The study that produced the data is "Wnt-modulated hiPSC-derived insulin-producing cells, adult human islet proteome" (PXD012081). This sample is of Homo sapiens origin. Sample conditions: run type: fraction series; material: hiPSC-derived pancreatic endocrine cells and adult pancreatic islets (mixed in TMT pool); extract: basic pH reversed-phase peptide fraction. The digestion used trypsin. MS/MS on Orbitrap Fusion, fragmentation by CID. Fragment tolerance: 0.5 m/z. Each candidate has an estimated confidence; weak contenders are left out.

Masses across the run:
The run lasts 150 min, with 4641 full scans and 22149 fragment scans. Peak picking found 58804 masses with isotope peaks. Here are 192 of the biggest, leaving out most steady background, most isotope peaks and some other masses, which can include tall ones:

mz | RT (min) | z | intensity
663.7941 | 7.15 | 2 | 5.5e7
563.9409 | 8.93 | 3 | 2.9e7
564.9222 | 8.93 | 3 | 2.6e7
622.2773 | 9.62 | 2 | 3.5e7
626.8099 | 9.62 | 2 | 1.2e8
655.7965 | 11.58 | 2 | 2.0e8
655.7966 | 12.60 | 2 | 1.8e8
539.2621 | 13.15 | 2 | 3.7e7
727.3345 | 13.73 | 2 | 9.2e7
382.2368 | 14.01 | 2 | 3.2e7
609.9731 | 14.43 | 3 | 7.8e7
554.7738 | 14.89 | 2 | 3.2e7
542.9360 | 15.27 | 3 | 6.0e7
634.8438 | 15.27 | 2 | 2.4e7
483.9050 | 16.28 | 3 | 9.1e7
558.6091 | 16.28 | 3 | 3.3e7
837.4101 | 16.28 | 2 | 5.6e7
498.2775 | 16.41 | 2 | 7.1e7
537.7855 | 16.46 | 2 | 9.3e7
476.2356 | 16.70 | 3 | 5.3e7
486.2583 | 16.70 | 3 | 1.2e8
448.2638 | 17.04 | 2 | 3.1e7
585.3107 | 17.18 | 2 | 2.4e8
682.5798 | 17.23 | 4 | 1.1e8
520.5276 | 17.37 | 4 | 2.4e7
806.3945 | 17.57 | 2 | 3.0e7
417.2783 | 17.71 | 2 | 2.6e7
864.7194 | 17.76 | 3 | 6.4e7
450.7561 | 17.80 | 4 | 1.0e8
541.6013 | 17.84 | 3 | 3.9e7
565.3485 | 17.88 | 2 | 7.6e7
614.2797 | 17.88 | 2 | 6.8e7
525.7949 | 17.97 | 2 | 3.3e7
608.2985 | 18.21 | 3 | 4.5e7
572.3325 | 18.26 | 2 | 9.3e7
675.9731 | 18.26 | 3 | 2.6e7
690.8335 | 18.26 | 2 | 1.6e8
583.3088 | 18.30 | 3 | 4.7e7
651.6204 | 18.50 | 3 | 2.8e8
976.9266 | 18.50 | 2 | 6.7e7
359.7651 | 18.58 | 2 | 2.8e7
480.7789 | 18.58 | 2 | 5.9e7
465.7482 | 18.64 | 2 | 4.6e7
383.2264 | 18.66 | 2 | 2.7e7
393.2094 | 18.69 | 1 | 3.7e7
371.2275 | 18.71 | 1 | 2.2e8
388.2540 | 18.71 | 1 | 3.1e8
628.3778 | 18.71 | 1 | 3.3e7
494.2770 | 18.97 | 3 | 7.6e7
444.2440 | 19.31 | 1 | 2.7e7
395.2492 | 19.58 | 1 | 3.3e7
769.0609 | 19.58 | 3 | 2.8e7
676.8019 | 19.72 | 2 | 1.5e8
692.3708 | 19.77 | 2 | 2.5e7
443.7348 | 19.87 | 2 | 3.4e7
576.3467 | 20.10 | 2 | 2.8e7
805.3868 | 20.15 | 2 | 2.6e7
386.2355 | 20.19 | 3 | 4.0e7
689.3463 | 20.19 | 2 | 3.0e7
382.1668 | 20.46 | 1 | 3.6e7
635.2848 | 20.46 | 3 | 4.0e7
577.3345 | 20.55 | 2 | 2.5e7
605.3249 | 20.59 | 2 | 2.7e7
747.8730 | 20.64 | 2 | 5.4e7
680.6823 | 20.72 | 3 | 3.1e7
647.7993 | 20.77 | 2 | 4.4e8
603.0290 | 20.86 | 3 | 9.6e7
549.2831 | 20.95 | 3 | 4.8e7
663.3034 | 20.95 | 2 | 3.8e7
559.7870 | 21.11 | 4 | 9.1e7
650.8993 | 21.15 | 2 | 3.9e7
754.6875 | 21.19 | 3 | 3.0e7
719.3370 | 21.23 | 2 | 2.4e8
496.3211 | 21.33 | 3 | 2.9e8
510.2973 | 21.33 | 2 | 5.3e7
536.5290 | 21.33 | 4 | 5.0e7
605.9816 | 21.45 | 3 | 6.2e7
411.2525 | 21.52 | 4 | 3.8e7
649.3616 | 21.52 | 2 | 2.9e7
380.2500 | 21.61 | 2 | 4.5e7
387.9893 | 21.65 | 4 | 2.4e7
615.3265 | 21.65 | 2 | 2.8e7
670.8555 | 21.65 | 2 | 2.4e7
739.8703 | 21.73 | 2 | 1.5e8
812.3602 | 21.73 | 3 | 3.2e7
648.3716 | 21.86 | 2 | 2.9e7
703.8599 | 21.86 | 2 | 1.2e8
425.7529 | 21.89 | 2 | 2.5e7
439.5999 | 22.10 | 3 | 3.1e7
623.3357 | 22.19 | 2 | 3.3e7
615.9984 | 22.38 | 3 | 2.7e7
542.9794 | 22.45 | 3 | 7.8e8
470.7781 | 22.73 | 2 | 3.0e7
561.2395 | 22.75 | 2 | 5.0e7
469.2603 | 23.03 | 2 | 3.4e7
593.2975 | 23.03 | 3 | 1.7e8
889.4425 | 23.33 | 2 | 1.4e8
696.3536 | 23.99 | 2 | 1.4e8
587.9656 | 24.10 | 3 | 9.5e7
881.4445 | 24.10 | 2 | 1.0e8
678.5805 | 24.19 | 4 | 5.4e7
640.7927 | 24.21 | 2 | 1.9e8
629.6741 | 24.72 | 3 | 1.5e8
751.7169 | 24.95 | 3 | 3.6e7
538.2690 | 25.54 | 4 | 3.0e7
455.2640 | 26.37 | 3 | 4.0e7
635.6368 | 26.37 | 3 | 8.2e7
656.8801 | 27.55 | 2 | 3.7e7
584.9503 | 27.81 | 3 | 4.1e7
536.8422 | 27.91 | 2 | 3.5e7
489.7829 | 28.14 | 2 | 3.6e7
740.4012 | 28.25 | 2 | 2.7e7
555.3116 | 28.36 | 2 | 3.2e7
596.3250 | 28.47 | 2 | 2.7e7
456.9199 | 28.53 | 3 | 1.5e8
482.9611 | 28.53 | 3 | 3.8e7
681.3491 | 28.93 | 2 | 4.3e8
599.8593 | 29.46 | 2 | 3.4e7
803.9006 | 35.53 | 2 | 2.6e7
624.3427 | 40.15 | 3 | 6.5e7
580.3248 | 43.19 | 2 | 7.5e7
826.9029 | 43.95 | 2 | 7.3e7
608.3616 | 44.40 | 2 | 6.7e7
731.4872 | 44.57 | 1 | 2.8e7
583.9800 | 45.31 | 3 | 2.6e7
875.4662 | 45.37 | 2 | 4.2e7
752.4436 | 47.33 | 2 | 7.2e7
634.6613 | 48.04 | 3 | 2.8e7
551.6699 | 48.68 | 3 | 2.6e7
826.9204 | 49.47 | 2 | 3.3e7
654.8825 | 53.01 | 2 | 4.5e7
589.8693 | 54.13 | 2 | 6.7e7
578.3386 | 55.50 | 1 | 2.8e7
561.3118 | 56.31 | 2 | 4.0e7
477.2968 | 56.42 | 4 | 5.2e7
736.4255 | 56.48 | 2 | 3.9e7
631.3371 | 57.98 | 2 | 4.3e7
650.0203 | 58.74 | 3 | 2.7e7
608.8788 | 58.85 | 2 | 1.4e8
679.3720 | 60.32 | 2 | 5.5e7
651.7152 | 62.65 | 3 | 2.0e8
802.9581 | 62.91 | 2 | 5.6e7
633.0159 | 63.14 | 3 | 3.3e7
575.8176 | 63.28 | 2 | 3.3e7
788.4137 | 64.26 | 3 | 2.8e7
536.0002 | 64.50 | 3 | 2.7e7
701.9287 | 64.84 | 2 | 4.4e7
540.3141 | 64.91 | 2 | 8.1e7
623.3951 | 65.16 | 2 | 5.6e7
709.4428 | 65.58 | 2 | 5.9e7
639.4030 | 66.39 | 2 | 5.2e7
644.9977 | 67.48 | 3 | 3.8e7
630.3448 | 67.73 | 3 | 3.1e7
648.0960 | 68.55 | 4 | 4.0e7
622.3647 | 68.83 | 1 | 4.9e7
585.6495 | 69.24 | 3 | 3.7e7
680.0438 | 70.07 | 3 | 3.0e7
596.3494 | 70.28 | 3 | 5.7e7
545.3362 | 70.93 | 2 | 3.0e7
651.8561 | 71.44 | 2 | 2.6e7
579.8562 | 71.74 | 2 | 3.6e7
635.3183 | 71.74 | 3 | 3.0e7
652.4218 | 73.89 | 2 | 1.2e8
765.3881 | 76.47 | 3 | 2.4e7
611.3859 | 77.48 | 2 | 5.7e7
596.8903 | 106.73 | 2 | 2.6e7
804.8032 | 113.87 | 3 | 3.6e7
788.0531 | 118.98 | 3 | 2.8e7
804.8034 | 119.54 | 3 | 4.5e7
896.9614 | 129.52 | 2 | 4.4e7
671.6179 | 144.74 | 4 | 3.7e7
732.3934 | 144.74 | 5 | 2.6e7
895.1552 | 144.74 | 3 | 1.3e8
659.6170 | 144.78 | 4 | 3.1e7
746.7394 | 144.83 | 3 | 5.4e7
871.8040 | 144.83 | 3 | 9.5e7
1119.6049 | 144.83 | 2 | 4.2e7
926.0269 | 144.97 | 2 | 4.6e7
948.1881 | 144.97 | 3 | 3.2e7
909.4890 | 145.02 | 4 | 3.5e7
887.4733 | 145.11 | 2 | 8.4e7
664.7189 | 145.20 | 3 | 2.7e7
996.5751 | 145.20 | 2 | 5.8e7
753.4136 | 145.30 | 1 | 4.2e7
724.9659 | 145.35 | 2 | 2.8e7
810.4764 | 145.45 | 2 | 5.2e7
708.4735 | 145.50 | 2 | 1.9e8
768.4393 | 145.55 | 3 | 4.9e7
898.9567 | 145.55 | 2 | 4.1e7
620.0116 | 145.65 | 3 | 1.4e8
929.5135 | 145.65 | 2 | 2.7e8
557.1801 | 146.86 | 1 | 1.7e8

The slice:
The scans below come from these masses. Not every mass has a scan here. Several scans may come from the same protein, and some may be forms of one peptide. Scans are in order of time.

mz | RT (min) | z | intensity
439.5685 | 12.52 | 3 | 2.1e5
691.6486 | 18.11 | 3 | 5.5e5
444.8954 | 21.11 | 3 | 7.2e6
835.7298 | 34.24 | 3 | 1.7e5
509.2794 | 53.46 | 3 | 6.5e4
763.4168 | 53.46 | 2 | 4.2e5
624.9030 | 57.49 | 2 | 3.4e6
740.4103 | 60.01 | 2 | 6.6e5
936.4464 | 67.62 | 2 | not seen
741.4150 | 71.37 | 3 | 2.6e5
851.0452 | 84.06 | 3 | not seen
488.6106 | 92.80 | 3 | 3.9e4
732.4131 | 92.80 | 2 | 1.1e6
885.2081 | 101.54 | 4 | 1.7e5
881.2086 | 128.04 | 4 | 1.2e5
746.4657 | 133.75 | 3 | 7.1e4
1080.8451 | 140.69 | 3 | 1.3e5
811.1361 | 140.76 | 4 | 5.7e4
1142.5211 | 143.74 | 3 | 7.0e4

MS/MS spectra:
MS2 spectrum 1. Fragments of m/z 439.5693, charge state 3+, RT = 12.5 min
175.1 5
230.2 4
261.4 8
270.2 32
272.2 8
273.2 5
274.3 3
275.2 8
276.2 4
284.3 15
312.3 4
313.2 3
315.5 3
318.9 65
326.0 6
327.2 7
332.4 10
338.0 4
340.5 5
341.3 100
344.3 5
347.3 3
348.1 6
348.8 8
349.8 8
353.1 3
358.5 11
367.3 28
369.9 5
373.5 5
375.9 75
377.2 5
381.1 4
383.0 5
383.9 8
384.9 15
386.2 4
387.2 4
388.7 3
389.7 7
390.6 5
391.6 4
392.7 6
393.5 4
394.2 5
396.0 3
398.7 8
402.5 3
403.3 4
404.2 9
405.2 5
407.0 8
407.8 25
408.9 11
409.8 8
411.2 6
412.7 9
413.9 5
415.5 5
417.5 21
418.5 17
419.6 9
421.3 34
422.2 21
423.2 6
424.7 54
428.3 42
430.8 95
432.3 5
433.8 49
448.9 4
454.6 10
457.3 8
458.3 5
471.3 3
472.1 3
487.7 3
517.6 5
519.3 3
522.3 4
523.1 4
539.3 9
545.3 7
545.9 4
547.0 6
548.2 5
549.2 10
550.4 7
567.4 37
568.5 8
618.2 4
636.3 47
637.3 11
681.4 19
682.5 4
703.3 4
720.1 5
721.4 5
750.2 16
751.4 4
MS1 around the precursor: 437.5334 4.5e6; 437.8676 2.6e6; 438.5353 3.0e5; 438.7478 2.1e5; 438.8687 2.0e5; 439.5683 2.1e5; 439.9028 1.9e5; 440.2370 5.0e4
Possible sequences:
1. (tmt)-HSINPYSNR (99%)
Fragment assignments: 175.1 [y1] | 270.2 [y4^2] | 272.2 [y2-NH3] | 284.3 [b3^2] | 318.9 [y5^2] | 332.4 [b4-H2O^2] | 341.3 [b4^2] | 367.3 [b1] | 375.9 [y6^2] | 433.8 [parent-H2O^3] | 539.3 [y4] | 549.2 [b3-H2O] | 567.4 [b3] | 568.5 [b3 iso1] | 636.3 [y5] | 637.3 [y5 iso1] | 681.4 [b4] | 682.5 [b4 iso1] | 750.2 [y6] | 751.4 [y6 iso1]

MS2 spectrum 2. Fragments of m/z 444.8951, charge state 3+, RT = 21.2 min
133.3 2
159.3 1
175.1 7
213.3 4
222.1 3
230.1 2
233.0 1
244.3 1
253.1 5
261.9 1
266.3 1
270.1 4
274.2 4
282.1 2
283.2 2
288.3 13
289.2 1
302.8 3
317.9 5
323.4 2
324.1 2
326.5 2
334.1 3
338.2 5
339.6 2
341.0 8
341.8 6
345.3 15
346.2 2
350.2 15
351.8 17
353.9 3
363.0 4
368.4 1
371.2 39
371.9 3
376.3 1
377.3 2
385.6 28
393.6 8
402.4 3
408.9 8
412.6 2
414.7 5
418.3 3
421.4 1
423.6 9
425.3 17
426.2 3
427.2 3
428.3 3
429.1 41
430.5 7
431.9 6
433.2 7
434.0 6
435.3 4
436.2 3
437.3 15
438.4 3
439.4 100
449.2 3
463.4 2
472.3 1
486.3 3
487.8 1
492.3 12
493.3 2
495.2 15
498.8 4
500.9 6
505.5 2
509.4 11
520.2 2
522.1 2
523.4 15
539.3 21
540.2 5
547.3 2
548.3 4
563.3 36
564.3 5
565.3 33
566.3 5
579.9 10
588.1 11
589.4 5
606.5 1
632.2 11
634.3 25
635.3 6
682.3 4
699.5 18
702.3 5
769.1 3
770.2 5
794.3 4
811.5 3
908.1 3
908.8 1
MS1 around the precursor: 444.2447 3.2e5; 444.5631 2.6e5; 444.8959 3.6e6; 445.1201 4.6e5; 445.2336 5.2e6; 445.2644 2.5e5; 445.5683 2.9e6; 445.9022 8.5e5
Possible sequences:
1. (tmt)-DFAAC(cam)NHLR (99%)
Fragment assignments: 175.1 [y1] | 288.3 [y2] | 345.3 [b1] | 350.2 [y5^2] | 385.6 [y6^2] | 425.3 [y3] | 426.2 [y3 iso1] | 492.3 [b2] | 493.3 [b2 iso1] | 495.2 [y8^2] | 523.4 [b7^2] | 539.3 [y4] | 540.2 [y4 iso1] | 563.3 [b3] | 564.3 [b3 iso1] | 579.9 [b8^2] | 634.3 [b4] | 635.3 [b4 iso1] | 699.5 [y5] | 794.3 [b5]

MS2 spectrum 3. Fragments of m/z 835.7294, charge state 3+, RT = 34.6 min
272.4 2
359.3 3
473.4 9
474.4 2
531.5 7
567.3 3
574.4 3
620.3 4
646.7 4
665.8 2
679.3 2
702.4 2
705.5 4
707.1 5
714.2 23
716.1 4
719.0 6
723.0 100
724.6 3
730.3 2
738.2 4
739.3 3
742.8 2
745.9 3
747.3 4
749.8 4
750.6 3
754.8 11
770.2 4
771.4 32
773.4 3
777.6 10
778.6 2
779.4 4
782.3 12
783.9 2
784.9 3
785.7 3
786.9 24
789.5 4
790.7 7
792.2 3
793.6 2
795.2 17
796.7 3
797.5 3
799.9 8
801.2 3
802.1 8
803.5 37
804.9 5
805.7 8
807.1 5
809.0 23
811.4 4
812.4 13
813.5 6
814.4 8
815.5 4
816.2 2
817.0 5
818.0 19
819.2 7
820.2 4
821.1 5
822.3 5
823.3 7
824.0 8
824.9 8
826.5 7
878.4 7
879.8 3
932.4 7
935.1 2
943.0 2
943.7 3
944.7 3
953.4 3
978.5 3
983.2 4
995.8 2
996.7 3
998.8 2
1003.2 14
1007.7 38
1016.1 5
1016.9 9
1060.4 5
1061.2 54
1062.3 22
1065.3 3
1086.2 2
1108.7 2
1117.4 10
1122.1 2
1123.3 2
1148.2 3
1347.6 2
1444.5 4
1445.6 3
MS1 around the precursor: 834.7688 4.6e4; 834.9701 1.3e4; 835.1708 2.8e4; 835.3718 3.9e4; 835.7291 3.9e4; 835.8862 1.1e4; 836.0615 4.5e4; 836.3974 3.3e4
Possible sequences:
1. (tmt)-TVSETANEPPQDEGNSFNSPR (99%)
Fragment assignments: 359.3 [y3] | 473.4 [y4] | 474.4 [y4 iso1] | 620.3 [y5] | 707.1 [y6] | 714.2 [y13-NH3^2 or y13-H2O^2] | 723.0 [y13^2] | 747.3 [b5] | 878.4 [y8] | 932.4 [b7] | 1007.7 [y9 or b17-H2O^2] | 1016.9 [b17^2] | 1061.2 [b8] | 1062.3 [b8 iso1] | 1117.4 [b19^2] | 1347.6 [y12] | 1444.5 [y13] | 1445.6 [y13 iso1]

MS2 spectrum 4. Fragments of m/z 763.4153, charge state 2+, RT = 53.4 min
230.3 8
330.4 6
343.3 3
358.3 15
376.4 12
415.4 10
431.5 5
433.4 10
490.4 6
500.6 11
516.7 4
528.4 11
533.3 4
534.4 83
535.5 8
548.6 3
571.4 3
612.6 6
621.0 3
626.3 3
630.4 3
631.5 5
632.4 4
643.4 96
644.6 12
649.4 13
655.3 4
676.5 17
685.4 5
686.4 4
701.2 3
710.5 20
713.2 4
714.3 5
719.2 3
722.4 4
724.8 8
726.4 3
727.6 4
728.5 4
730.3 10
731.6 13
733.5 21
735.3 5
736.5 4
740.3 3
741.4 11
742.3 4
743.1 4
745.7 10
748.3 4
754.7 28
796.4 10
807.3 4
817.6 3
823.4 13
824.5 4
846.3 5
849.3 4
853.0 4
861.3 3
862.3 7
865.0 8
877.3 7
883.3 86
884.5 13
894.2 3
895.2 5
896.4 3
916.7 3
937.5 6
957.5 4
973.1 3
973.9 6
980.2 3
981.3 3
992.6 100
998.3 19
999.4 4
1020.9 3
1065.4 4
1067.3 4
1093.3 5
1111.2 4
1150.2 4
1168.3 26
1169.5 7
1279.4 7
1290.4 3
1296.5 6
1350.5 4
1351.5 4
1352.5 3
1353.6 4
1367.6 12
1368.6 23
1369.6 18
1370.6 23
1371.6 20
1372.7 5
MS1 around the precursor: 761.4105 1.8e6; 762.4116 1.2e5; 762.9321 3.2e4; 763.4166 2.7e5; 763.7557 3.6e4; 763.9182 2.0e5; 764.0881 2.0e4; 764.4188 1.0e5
Possible sequences:
1. (tmt)-QGLDSFDTGK(tmt) (99%)
Fragment assignments: 330.4 [a1] | 358.3 [b1] | 376.4 [y1] | 415.4 [b2 or y2-H2O] | 433.4 [y2] | 500.6 [a3] | 528.4 [b3] | 534.4 [y3] | 535.5 [y3 iso1] | 626.3 [b4-NH3] | 631.5 [y4-H2O] | 643.4 [b4] | 649.4 [y4] | 730.3 [b5] | 754.7 [parent-H2O^2] | 796.4 [y5] | 883.3 [y6] | 992.6 [b7]

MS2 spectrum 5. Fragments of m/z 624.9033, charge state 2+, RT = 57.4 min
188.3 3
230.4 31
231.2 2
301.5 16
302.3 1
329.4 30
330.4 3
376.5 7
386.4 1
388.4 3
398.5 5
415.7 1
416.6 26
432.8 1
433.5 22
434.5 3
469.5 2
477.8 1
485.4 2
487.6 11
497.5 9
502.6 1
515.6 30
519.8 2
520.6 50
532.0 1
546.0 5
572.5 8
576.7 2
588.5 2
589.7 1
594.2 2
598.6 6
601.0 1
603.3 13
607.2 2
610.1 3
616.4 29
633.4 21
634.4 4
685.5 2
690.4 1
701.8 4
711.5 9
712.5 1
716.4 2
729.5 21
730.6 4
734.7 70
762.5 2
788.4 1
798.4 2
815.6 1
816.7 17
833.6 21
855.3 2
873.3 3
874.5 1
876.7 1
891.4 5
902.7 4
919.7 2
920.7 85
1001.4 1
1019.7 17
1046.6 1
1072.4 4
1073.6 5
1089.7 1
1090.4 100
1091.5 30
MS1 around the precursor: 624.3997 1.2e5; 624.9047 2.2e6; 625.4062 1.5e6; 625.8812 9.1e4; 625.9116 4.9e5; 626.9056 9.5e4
Possible sequences:
1. (tmt)-VSVTLSGK(tmt) (99%)
Fragment assignments: 301.5 [a1] | 329.4 [b1] | 376.5 [y1] | 388.4 [a2] | 398.5 [b2-H2O] | 416.6 [b2] | 433.5 [y2] | 434.5 [y2 iso1] | 487.6 [a3] | 497.5 [b3-H2O] | 515.6 [b3] | 520.6 [y3] | 588.5 [a4] | 598.6 [b4-H2O] | 633.4 [y4] | 634.4 [y4 iso1] | 701.8 [a5] | 711.5 [b5-H2O] | 712.5 [b5-H2O iso1] | 729.5 [b5] | 730.6 [b5 iso1] | 734.7 [y5] | 816.7 [b6] | 833.6 [y6] | 902.7 [y7-H2O] | 920.7 [y7]

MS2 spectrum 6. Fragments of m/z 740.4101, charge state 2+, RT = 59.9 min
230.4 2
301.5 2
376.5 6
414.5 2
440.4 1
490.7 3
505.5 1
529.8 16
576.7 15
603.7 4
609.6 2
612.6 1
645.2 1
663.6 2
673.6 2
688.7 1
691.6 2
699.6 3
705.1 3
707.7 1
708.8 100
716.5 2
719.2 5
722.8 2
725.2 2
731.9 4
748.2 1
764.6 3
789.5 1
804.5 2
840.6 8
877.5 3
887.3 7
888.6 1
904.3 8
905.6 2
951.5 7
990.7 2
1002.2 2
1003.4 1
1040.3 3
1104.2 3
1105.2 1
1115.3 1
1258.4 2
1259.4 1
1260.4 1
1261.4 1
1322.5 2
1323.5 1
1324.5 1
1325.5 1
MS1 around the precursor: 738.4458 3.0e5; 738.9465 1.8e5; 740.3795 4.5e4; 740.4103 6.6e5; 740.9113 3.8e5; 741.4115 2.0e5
Possible sequences:
1. (tmt)-ALDM(ox)LDAEK(tmt) (99%)
Fragment assignments: 376.5 [y1] | 529.8 [b3] | 576.7 [y3] | 673.6 [y4-H2O] | 691.6 [y4] | 904.3 [b6] | 951.5 [y6]

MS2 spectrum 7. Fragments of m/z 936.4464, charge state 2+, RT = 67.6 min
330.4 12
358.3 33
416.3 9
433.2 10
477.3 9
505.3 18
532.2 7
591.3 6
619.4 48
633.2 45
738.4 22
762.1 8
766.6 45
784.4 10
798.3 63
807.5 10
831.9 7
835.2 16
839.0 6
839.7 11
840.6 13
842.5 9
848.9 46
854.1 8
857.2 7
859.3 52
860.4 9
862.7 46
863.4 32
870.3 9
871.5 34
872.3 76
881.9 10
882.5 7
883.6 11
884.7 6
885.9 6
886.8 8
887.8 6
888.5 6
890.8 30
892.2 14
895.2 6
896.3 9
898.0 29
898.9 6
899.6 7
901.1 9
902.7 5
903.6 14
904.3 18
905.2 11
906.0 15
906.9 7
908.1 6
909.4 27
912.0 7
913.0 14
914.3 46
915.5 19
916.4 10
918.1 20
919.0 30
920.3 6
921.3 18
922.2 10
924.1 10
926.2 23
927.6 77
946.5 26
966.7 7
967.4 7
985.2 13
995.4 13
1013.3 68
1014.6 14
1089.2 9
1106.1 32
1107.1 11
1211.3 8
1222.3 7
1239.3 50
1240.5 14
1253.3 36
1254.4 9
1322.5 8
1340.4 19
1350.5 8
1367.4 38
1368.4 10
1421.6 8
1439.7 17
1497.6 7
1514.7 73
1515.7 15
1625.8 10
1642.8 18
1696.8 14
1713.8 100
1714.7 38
Possible sequences:
1. (tmt)-QFNFC(cam)SPETVREE (99%)
Fragment assignments: 358.3 [b1] | 433.2 [y3] | 477.3 [a2] | 505.3 [b2] | 532.2 [y4] | 591.3 [a3] | 619.4 [b3] | 633.2 [y5] | 738.4 [a4] | 762.1 [y6] | 766.6 [b4] | 798.3 [b11^2] | 859.3 [y7] | 860.4 [y7 iso1] | 909.4 [b5-NH3] | 926.2 [b5] | 927.6 [parent-H2O^2] | 946.5 [y8] | 995.4 [b6-H2O] | 1013.3 [b6] | 1089.2 [y9-NH3] | 1106.1 [y9] | 1107.1 [y9 iso1] | 1211.3 [a8] | 1222.3 [b8-NH3] | 1239.3 [b8] | 1240.5 [b8 iso1] | 1253.3 [y10] | 1254.4 [y10 iso1] | 1322.5 [b9-H2O] | 1340.4 [b9] | 1350.5 [y11-NH3] | 1367.4 [y11] | 1368.4 [y11 iso1] | 1421.6 [b10-H2O] | 1439.7 [b10] | 1497.6 [y12-NH3] | 1514.7 [y12] | 1515.7 [y12 iso1]

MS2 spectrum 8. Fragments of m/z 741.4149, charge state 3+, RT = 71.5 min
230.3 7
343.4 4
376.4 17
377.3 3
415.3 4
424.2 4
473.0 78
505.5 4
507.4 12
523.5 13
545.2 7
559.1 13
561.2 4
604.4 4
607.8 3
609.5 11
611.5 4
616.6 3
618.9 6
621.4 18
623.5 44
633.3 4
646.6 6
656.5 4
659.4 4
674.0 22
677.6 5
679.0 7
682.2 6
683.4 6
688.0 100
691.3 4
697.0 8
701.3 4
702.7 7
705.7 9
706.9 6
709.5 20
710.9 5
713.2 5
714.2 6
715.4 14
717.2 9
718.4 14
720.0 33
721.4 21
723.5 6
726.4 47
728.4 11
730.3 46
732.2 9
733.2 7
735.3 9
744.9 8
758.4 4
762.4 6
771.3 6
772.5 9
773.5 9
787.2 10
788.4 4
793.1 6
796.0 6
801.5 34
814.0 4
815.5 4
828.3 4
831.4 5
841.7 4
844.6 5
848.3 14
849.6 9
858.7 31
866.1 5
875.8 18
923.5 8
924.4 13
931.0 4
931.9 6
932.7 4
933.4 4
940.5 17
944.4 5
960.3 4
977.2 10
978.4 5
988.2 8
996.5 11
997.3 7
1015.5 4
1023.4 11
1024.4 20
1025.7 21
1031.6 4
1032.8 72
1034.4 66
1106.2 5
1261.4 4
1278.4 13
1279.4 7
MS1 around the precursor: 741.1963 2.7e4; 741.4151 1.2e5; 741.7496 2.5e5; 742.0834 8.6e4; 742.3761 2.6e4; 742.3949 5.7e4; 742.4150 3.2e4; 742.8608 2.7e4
Possible sequences:
1. (tmt)-IEK(tmt)DTAEEINNMK(tmt) (99%)
Fragment assignments: 343.4 [b1] | 376.4 [y1] | 377.3 [y1 iso1] | 473.0 [b4^2] | 507.4 [y2] | 523.5 [b5^2] | 559.1 [b6^2] | 621.4 [y3] | 623.5 [b7^2] | 688.0 [b8^2] | 718.4 [y4-NH3] | 735.3 [y4] | 801.5 [a3 or b10^2] | 848.3 [y5] | 849.6 [b11-H2O^2] | 858.7 [b11^2] | 875.8 [y11^2] | 924.4 [b12^2] | 940.5 [y12^2] | 977.2 [y6] | 978.4 [y6 iso1] | 1278.4 [y9] | 1279.4 [y9 iso1]

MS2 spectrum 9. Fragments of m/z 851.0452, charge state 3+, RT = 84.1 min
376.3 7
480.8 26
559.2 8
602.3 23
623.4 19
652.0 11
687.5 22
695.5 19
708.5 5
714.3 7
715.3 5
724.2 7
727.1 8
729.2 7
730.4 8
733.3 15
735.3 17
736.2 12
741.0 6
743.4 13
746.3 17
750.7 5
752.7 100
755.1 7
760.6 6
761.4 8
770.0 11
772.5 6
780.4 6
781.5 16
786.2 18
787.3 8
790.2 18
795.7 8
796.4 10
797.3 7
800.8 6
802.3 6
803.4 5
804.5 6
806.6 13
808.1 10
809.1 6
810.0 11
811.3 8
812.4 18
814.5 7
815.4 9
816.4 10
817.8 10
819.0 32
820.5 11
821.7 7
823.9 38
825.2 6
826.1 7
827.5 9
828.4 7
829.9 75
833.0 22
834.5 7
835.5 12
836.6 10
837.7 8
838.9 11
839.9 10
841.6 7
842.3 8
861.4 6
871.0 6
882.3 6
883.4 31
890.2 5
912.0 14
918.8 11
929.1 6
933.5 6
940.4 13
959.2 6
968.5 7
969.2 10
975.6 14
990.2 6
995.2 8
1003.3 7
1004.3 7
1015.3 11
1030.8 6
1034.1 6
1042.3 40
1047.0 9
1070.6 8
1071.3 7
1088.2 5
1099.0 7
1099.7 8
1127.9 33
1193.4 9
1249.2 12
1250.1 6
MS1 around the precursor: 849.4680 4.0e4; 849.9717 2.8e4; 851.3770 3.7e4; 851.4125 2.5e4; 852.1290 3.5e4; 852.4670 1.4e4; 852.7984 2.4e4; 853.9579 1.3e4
Possible sequences:
1. (tmt)-EEK(tmt)DPGMGAMGGM(ox)GGGM(ox)GGGMF (90%)
Fragment assignments: 480.8 [b4^2] | 623.4 [b7^2] | 652.0 [b8^2] | 687.5 [b9^2] | 729.2 [y8] | 752.7 [b10^2 or b20^3] | 781.5 [b11^2] | 786.2 [y9] | 787.3 [y9 iso1] | 810.0 [b12^2] | 827.5 [b3-H2O] | 883.4 [b13^2] | 912.0 [b14^2] | 933.5 [y10] | 940.4 [b15^2] | 969.2 [b16^2] | 1042.3 [b17^2] | 1099.7 [b19^2] | 1127.9 [b20^2] | 1193.4 [b21^2]

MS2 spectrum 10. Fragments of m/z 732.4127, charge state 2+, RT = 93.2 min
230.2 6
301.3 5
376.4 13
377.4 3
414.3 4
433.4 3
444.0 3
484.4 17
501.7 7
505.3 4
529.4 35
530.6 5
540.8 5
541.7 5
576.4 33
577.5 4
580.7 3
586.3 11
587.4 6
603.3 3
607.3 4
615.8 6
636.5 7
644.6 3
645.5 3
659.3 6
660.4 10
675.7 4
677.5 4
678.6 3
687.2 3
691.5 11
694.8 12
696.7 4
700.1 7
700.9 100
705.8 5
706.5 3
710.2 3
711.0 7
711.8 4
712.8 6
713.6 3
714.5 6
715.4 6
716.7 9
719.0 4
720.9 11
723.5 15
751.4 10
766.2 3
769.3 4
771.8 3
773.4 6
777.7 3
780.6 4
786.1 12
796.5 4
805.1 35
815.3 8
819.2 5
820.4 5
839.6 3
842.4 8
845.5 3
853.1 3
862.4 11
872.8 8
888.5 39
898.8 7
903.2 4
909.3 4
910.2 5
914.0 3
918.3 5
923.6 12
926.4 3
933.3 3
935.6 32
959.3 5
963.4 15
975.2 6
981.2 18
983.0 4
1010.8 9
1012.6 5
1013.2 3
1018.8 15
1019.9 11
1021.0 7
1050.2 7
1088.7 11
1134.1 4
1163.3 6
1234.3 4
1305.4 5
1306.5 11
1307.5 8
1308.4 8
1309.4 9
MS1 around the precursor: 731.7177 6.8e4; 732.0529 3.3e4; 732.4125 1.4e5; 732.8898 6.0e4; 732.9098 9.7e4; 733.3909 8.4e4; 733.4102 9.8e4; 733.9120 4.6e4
Against scan 6, this peptide measures about 15.99 Da lighter. The peaks in common include that scan's b3, y1, y3 and y4. Shifted by that mass: scan 6's b6 to 888.5, y6 to 935.6.
Possible sequences:
1. (tmt)-ALDMLDAEK(tmt) (99%)
Fragment assignments: 301.3 [b1] | 376.4 [y1] | 377.4 [y1 iso1] | 414.3 [b2] | 505.3 [y2] | 529.4 [b3] | 530.6 [b3 iso1] | 576.4 [y3] | 577.5 [y3 iso1] | 660.4 [b4] | 691.5 [y4] | 723.5 [parent-H2O^2] | 888.5 [b6] | 935.6 [y6] | 1088.7 [b8]

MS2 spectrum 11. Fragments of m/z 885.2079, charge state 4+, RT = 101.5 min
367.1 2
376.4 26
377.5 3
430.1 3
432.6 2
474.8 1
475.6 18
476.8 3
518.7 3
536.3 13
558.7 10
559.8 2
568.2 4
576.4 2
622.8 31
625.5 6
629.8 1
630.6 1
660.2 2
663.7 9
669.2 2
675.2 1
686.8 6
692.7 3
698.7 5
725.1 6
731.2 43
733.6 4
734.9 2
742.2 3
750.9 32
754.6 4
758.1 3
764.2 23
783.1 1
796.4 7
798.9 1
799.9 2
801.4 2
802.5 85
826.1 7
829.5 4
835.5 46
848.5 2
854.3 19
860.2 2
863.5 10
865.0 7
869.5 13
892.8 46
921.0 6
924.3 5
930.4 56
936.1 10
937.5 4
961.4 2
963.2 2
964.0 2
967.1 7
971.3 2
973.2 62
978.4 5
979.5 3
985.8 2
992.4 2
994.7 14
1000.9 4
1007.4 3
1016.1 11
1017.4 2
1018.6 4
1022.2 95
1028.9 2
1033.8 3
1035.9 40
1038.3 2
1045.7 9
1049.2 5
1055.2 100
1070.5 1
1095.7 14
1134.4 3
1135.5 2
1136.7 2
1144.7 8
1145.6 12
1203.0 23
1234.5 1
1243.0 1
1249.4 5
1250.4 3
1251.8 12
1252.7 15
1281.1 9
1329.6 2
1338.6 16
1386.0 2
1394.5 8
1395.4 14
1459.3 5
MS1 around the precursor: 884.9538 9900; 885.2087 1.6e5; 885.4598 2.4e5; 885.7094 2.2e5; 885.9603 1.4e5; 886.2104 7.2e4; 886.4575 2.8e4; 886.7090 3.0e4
Possible sequences:
1. (tmt)-GTLK(tmt)PDSTHSNEFDSDVDVGDLQM(ox)VK(tmt) (99%)
Fragment assignments: 430.1 [b4^2] | 475.6 [y2] | 518.7 [y7^2] | 536.3 [b6^2] | 568.2 [y8^2] | 622.8 [y3] | 663.7 [b14^3] | 698.7 [b9^2] | 742.2 [b10^2] | 750.9 [y4] | 764.2 [b17^3] | 802.5 [b18^3] | 835.5 [b19^3] | 863.5 [y5 or b12^2] | 892.8 [b21^3] | 930.4 [b22^3] | 937.5 [b13^2] | 973.2 [b23^3] | 994.7 [b14^2] | 1022.2 [b24^3] | 1035.9 [y7] | 1055.2 [b25^3] | 1095.7 [b16^2] | 1203.0 [b18^2] | 1281.1 [b20^2]

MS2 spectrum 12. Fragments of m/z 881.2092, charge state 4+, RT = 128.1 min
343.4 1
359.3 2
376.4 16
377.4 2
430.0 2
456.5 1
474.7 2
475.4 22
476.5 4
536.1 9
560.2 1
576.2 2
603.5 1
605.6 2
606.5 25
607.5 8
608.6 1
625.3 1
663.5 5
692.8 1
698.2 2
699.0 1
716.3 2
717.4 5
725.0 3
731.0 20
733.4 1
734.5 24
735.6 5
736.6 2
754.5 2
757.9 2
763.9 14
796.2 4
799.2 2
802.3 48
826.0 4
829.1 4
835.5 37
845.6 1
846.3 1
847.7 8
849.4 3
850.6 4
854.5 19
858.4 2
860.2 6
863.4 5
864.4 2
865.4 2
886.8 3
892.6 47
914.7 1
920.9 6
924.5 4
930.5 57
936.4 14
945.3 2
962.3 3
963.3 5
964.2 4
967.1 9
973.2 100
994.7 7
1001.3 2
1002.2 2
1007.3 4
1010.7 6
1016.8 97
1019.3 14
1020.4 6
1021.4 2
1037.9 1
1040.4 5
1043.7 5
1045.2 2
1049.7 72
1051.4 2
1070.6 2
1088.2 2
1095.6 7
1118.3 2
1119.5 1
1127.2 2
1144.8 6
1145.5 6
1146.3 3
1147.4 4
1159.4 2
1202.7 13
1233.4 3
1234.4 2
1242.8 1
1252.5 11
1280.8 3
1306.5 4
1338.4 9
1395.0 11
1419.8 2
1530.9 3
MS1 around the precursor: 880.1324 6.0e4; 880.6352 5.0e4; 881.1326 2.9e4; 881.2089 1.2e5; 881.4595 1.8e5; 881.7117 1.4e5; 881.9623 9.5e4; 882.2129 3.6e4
Against scan 11, the neutral mass is about 15.99 Da lighter. The peaks in common include scan 11's b18^2, b18^3, b19^3, b20^2, b21^3, b22^3, b23^3 and y2. Shifted by that mass, divided by the ion's charge: scan 11's b24^3 to 1016.8, b25^3 to 1049.7, y3 to 606.5, y4 to 734.5.
Possible sequences:
1. (tmt)-GTLK(tmt)PDSTHSNEFDSDVDVGDLQMVK(tmt) (99%)
Fragment assignments: 359.3 [y1-NH3] | 376.4 [y1] | 377.4 [y1 iso1] | 475.4 [y2] | 476.5 [y2 iso1] | 536.1 [b6^2] | 606.5 [y3] | 607.5 [y3 iso1] | 717.4 [y4-NH3] | 731.0 [b16^3] | 734.5 [y4] | 735.6 [y4 iso1] | 763.9 [b17^3] | 802.3 [b18^3] | 835.5 [b19^3] | 847.7 [y5] | 854.5 [b20^3 or b12-H2O^2] | 892.6 [b21^3] | 930.5 [b22^3] | 973.2 [b23^3] | 994.7 [b14^2] | 1016.8 [b24^3] | 1049.7 [b25^3] | 1095.6 [b16^2] | 1202.7 [b18^2] | 1252.5 [b19^2] | 1280.8 [b20^2] | 1338.4 [b21^2] | 1395.0 [b22^2]

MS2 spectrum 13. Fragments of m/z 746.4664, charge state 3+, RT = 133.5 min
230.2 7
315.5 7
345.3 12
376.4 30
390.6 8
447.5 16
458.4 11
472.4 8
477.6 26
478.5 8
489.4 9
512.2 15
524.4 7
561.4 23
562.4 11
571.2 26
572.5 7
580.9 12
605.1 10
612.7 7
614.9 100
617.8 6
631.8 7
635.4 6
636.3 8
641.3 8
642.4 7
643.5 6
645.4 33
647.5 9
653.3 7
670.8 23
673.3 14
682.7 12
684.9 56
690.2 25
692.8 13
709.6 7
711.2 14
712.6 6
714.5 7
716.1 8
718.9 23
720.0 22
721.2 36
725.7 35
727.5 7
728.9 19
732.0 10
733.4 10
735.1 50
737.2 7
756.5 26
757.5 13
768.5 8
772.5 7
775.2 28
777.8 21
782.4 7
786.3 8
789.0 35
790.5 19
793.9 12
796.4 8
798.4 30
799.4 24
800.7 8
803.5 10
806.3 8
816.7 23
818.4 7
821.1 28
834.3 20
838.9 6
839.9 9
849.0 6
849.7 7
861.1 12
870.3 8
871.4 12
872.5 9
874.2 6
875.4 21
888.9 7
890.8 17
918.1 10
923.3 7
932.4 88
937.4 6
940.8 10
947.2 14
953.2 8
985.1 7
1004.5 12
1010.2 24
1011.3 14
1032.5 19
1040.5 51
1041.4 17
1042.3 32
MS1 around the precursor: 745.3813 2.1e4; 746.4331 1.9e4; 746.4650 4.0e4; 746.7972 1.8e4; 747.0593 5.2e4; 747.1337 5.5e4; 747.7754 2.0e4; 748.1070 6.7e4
Possible sequences:
1. (tmt)-DILLNPDK(tmt)NPGLIK(tmt) (99%)
Fragment assignments: 345.3 [b1] | 376.4 [y1] | 458.4 [b2] | 489.4 [y2] | 571.2 [b3] | 614.9 [y7^2] | 684.9 [b8^2] | 756.5 [y5] | 757.5 [y5 iso1] | 777.8 [y10^2] | 798.4 [b5] | 818.4 [b11^2] | 834.3 [y11^2] | 870.3 [y6] | 890.8 [y12^2] | 947.2 [y13^2]

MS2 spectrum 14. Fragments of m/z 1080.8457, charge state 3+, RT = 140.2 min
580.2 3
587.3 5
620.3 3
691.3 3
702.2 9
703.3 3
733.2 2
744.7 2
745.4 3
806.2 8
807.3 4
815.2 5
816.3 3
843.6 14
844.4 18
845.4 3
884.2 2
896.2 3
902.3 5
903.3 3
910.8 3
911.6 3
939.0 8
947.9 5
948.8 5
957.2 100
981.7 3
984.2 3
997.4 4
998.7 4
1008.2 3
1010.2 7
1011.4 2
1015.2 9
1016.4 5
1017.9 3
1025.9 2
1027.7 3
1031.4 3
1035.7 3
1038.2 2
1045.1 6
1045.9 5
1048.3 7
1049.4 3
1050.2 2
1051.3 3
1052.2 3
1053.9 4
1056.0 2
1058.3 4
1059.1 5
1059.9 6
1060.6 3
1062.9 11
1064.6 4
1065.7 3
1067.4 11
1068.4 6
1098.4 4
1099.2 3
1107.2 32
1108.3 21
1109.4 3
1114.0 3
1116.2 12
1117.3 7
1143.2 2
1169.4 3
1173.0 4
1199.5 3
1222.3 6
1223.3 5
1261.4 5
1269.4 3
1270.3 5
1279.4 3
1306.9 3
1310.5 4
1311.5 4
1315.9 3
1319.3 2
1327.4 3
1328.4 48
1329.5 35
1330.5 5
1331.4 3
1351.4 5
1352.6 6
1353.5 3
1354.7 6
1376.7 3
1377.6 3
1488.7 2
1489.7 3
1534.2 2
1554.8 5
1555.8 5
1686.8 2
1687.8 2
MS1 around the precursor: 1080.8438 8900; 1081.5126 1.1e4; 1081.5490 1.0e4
Possible sequences:
1. (tmt)-ELDDISLTPDPEPTHEDPNYLMANER (99%)
Fragment assignments: 702.2 [b4] | 703.3 [b4 iso1] | 733.2 [y6] | 815.2 [b5] | 816.3 [b5 iso1] | 844.4 [y14^2] | 896.2 [y7] | 902.3 [b6] | 903.3 [b6 iso1] | 957.2 [y16^2] | 1010.2 [y8] | 1011.4 [y8 iso1] | 1015.2 [b7] | 1062.9 [y18^2] | 1067.4 [b17^2] | 1107.2 [y9] | 1108.3 [y9 iso1] | 1116.2 [b8 or b18^2] | 1222.3 [y10] | 1223.3 [y10 iso1] | 1328.4 [b10] | 1329.5 [b10 iso1] | 1351.4 [y11]

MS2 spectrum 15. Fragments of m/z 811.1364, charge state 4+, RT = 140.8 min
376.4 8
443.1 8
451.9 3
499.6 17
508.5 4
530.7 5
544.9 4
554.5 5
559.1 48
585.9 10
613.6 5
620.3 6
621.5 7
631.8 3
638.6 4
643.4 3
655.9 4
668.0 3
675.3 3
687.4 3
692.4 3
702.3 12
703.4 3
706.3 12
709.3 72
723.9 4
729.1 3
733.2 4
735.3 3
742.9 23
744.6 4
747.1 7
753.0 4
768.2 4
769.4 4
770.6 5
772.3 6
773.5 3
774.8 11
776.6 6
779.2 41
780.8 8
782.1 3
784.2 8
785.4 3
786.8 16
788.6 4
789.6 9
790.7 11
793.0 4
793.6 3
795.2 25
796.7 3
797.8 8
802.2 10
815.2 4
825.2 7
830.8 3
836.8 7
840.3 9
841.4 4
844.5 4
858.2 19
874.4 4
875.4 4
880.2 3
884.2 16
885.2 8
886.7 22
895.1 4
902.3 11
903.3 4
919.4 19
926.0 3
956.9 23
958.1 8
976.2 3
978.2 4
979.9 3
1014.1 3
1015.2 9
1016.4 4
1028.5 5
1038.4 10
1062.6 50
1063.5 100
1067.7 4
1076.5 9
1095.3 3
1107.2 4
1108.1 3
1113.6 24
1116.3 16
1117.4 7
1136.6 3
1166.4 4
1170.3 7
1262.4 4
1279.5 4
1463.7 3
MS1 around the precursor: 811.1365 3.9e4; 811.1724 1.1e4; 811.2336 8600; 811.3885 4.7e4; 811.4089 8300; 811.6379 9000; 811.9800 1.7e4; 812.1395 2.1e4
Possible sequences:
1. (tmt)-ELDDISLTPDPEPTHEDPNYLMANER at M+1 (99%)
Fragment assignments: 559.1 [a3] | 702.3 [b4] | 703.4 [b4 iso1] | 709.3 [y18^3] | 733.2 [y6] | 742.9 [y19^3] | 786.8 [y13-NH3^2 or y13-H2O^2] | 795.2 [y13^2] | 815.2 [b5] | 884.2 [b6-H2O] | 885.2 [b6-H2O iso1] | 902.3 [b6] | 903.3 [b6 iso1] | 956.9 [y16^2] | 1015.2 [b7] | 1062.6 [y18^2] | 1113.6 [y19^2] | 1116.3 [b8 or b18^2]

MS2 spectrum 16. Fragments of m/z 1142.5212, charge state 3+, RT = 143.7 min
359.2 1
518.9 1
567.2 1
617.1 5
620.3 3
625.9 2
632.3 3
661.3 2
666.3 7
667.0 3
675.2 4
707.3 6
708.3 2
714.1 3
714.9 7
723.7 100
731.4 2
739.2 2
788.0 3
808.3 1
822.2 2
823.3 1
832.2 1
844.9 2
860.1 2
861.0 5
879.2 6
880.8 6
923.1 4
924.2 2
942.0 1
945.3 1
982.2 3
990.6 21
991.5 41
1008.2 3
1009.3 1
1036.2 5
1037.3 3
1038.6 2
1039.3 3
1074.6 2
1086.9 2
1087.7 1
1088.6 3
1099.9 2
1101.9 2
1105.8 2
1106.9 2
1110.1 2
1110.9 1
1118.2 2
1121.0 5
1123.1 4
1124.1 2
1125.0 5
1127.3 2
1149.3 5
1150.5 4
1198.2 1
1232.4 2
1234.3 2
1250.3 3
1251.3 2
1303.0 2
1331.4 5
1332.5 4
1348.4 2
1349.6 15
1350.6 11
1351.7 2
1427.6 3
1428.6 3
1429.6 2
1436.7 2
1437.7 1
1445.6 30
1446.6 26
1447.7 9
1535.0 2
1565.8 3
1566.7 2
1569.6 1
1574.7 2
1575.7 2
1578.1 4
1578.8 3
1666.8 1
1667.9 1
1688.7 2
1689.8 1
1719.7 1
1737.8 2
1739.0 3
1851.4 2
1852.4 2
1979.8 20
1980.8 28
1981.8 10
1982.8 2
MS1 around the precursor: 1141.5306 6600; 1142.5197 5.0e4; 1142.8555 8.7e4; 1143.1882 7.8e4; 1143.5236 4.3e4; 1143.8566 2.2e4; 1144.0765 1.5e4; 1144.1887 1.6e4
Possible sequences:
1. (tmt)-DNSDFDLLTVSETANEPPQDEGN(deam)SFNSPR (90%)
2. (tmt)-DNSDFDLLTVSETANEPPQDEGNSFN(deam)SPR (10%)
Fragment assignments under the best match: 620.3 [y5] | 707.3 [y6] | 708.3 [y6 iso1] | 723.7 [y13^2] | 788.0 [y14^2] | 822.2 [y7] | 823.3 [y7 iso1] | 844.9 [y15^2] | 879.2 [y8] | 923.1 [b6] | 924.2 [b6 iso1] | 990.6 [b16^2] | 1008.2 [y9] | 1009.3 [y9 iso1] | 1036.2 [b7] | 1037.3 [b7 iso1] | 1149.3 [b8] | 1250.3 [b9] | 1348.4 [y12] | 1349.6 [b10] | 1350.6 [b10 iso1] | 1427.6 [y13-H2O] | 1436.7 [b11] | 1437.7 [b11 iso1] | 1445.6 [y13] | 1446.6 [y13 iso1] | 1565.8 [b12] | 1566.7 [b12 iso1] | 1737.8 [b14] | 1739.0 [b14 iso1] | 1980.8 [b16] | 1981.8 [b16 iso1]

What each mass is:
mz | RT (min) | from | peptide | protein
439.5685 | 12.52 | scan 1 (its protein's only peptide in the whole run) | (tmt)-HSINPYSNR | DFFB (rests on one peptide)
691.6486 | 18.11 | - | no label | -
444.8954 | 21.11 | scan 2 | (tmt)-DFAAC(cam)NHLR | PNLIP
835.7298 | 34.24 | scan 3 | (tmt)-TVSETANEPPQDEGNSFNSPR | EIF3D
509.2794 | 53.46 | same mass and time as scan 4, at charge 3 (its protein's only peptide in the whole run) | (tmt)-QGLDSFDTGK(tmt) | ELOA (rests on one peptide)
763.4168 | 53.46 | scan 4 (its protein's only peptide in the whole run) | (tmt)-QGLDSFDTGK(tmt) | ELOA (rests on one peptide)
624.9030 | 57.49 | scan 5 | (tmt)-VSVTLSGK(tmt) | PNLIP
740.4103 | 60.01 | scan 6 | (tmt)-ALDM(ox)LDAEK(tmt) | XPO5
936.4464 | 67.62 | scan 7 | (tmt)-QFNFC(cam)SPETVREE | PNLIP
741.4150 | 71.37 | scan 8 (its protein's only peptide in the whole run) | (tmt)-IEK(tmt)DTAEEINNMK(tmt) | BRAP (rests on one peptide)
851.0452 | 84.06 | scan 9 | (tmt)-EEK(tmt)DPGMGAMGGM(ox)GGGM(ox)GGGMF | HSPD1
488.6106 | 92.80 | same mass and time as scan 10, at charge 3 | (tmt)-ALDMLDAEK(tmt) | XPO5
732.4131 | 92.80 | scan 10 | (tmt)-ALDMLDAEK(tmt) | XPO5
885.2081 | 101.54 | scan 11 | (tmt)-GTLK(tmt)PDSTHSNEFDSDVDVGDLQM(ox)VK(tmt) | PNLIP
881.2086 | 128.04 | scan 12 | (tmt)-GTLK(tmt)PDSTHSNEFDSDVDVGDLQMVK(tmt) | PNLIP
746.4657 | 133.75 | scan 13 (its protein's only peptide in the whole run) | (tmt)-DILLNPDK(tmt)NPGLIK(tmt) | EHF (rests on one peptide)
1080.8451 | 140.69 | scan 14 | (tmt)-ELDDISLTPDPEPTHEDPNYLMANER | RUFY3
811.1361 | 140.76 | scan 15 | (tmt)-ELDDISLTPDPEPTHEDPNYLMANER at M+1 | RUFY3
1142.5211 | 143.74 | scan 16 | (tmt)-DNSDFDLLTVSETANEPPQDEGN(deam)SFNSPR (site uncertain) | EIF3D

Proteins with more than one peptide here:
- Scans 2, 5, 7, 11 and 12: 4 peptides of Pancreatic triacylglycerol lipase (PNLIP, P16233). These scans cover residues 274-282, 359-366, 391-416 and 445-457 of its 465 residues.
- Scans 3 and 16: 2 peptides of Eukaryotic translation initiation factor 3 subunit D (EIF3D, O15371). These scans cover residues 282-310 of its 548 residues.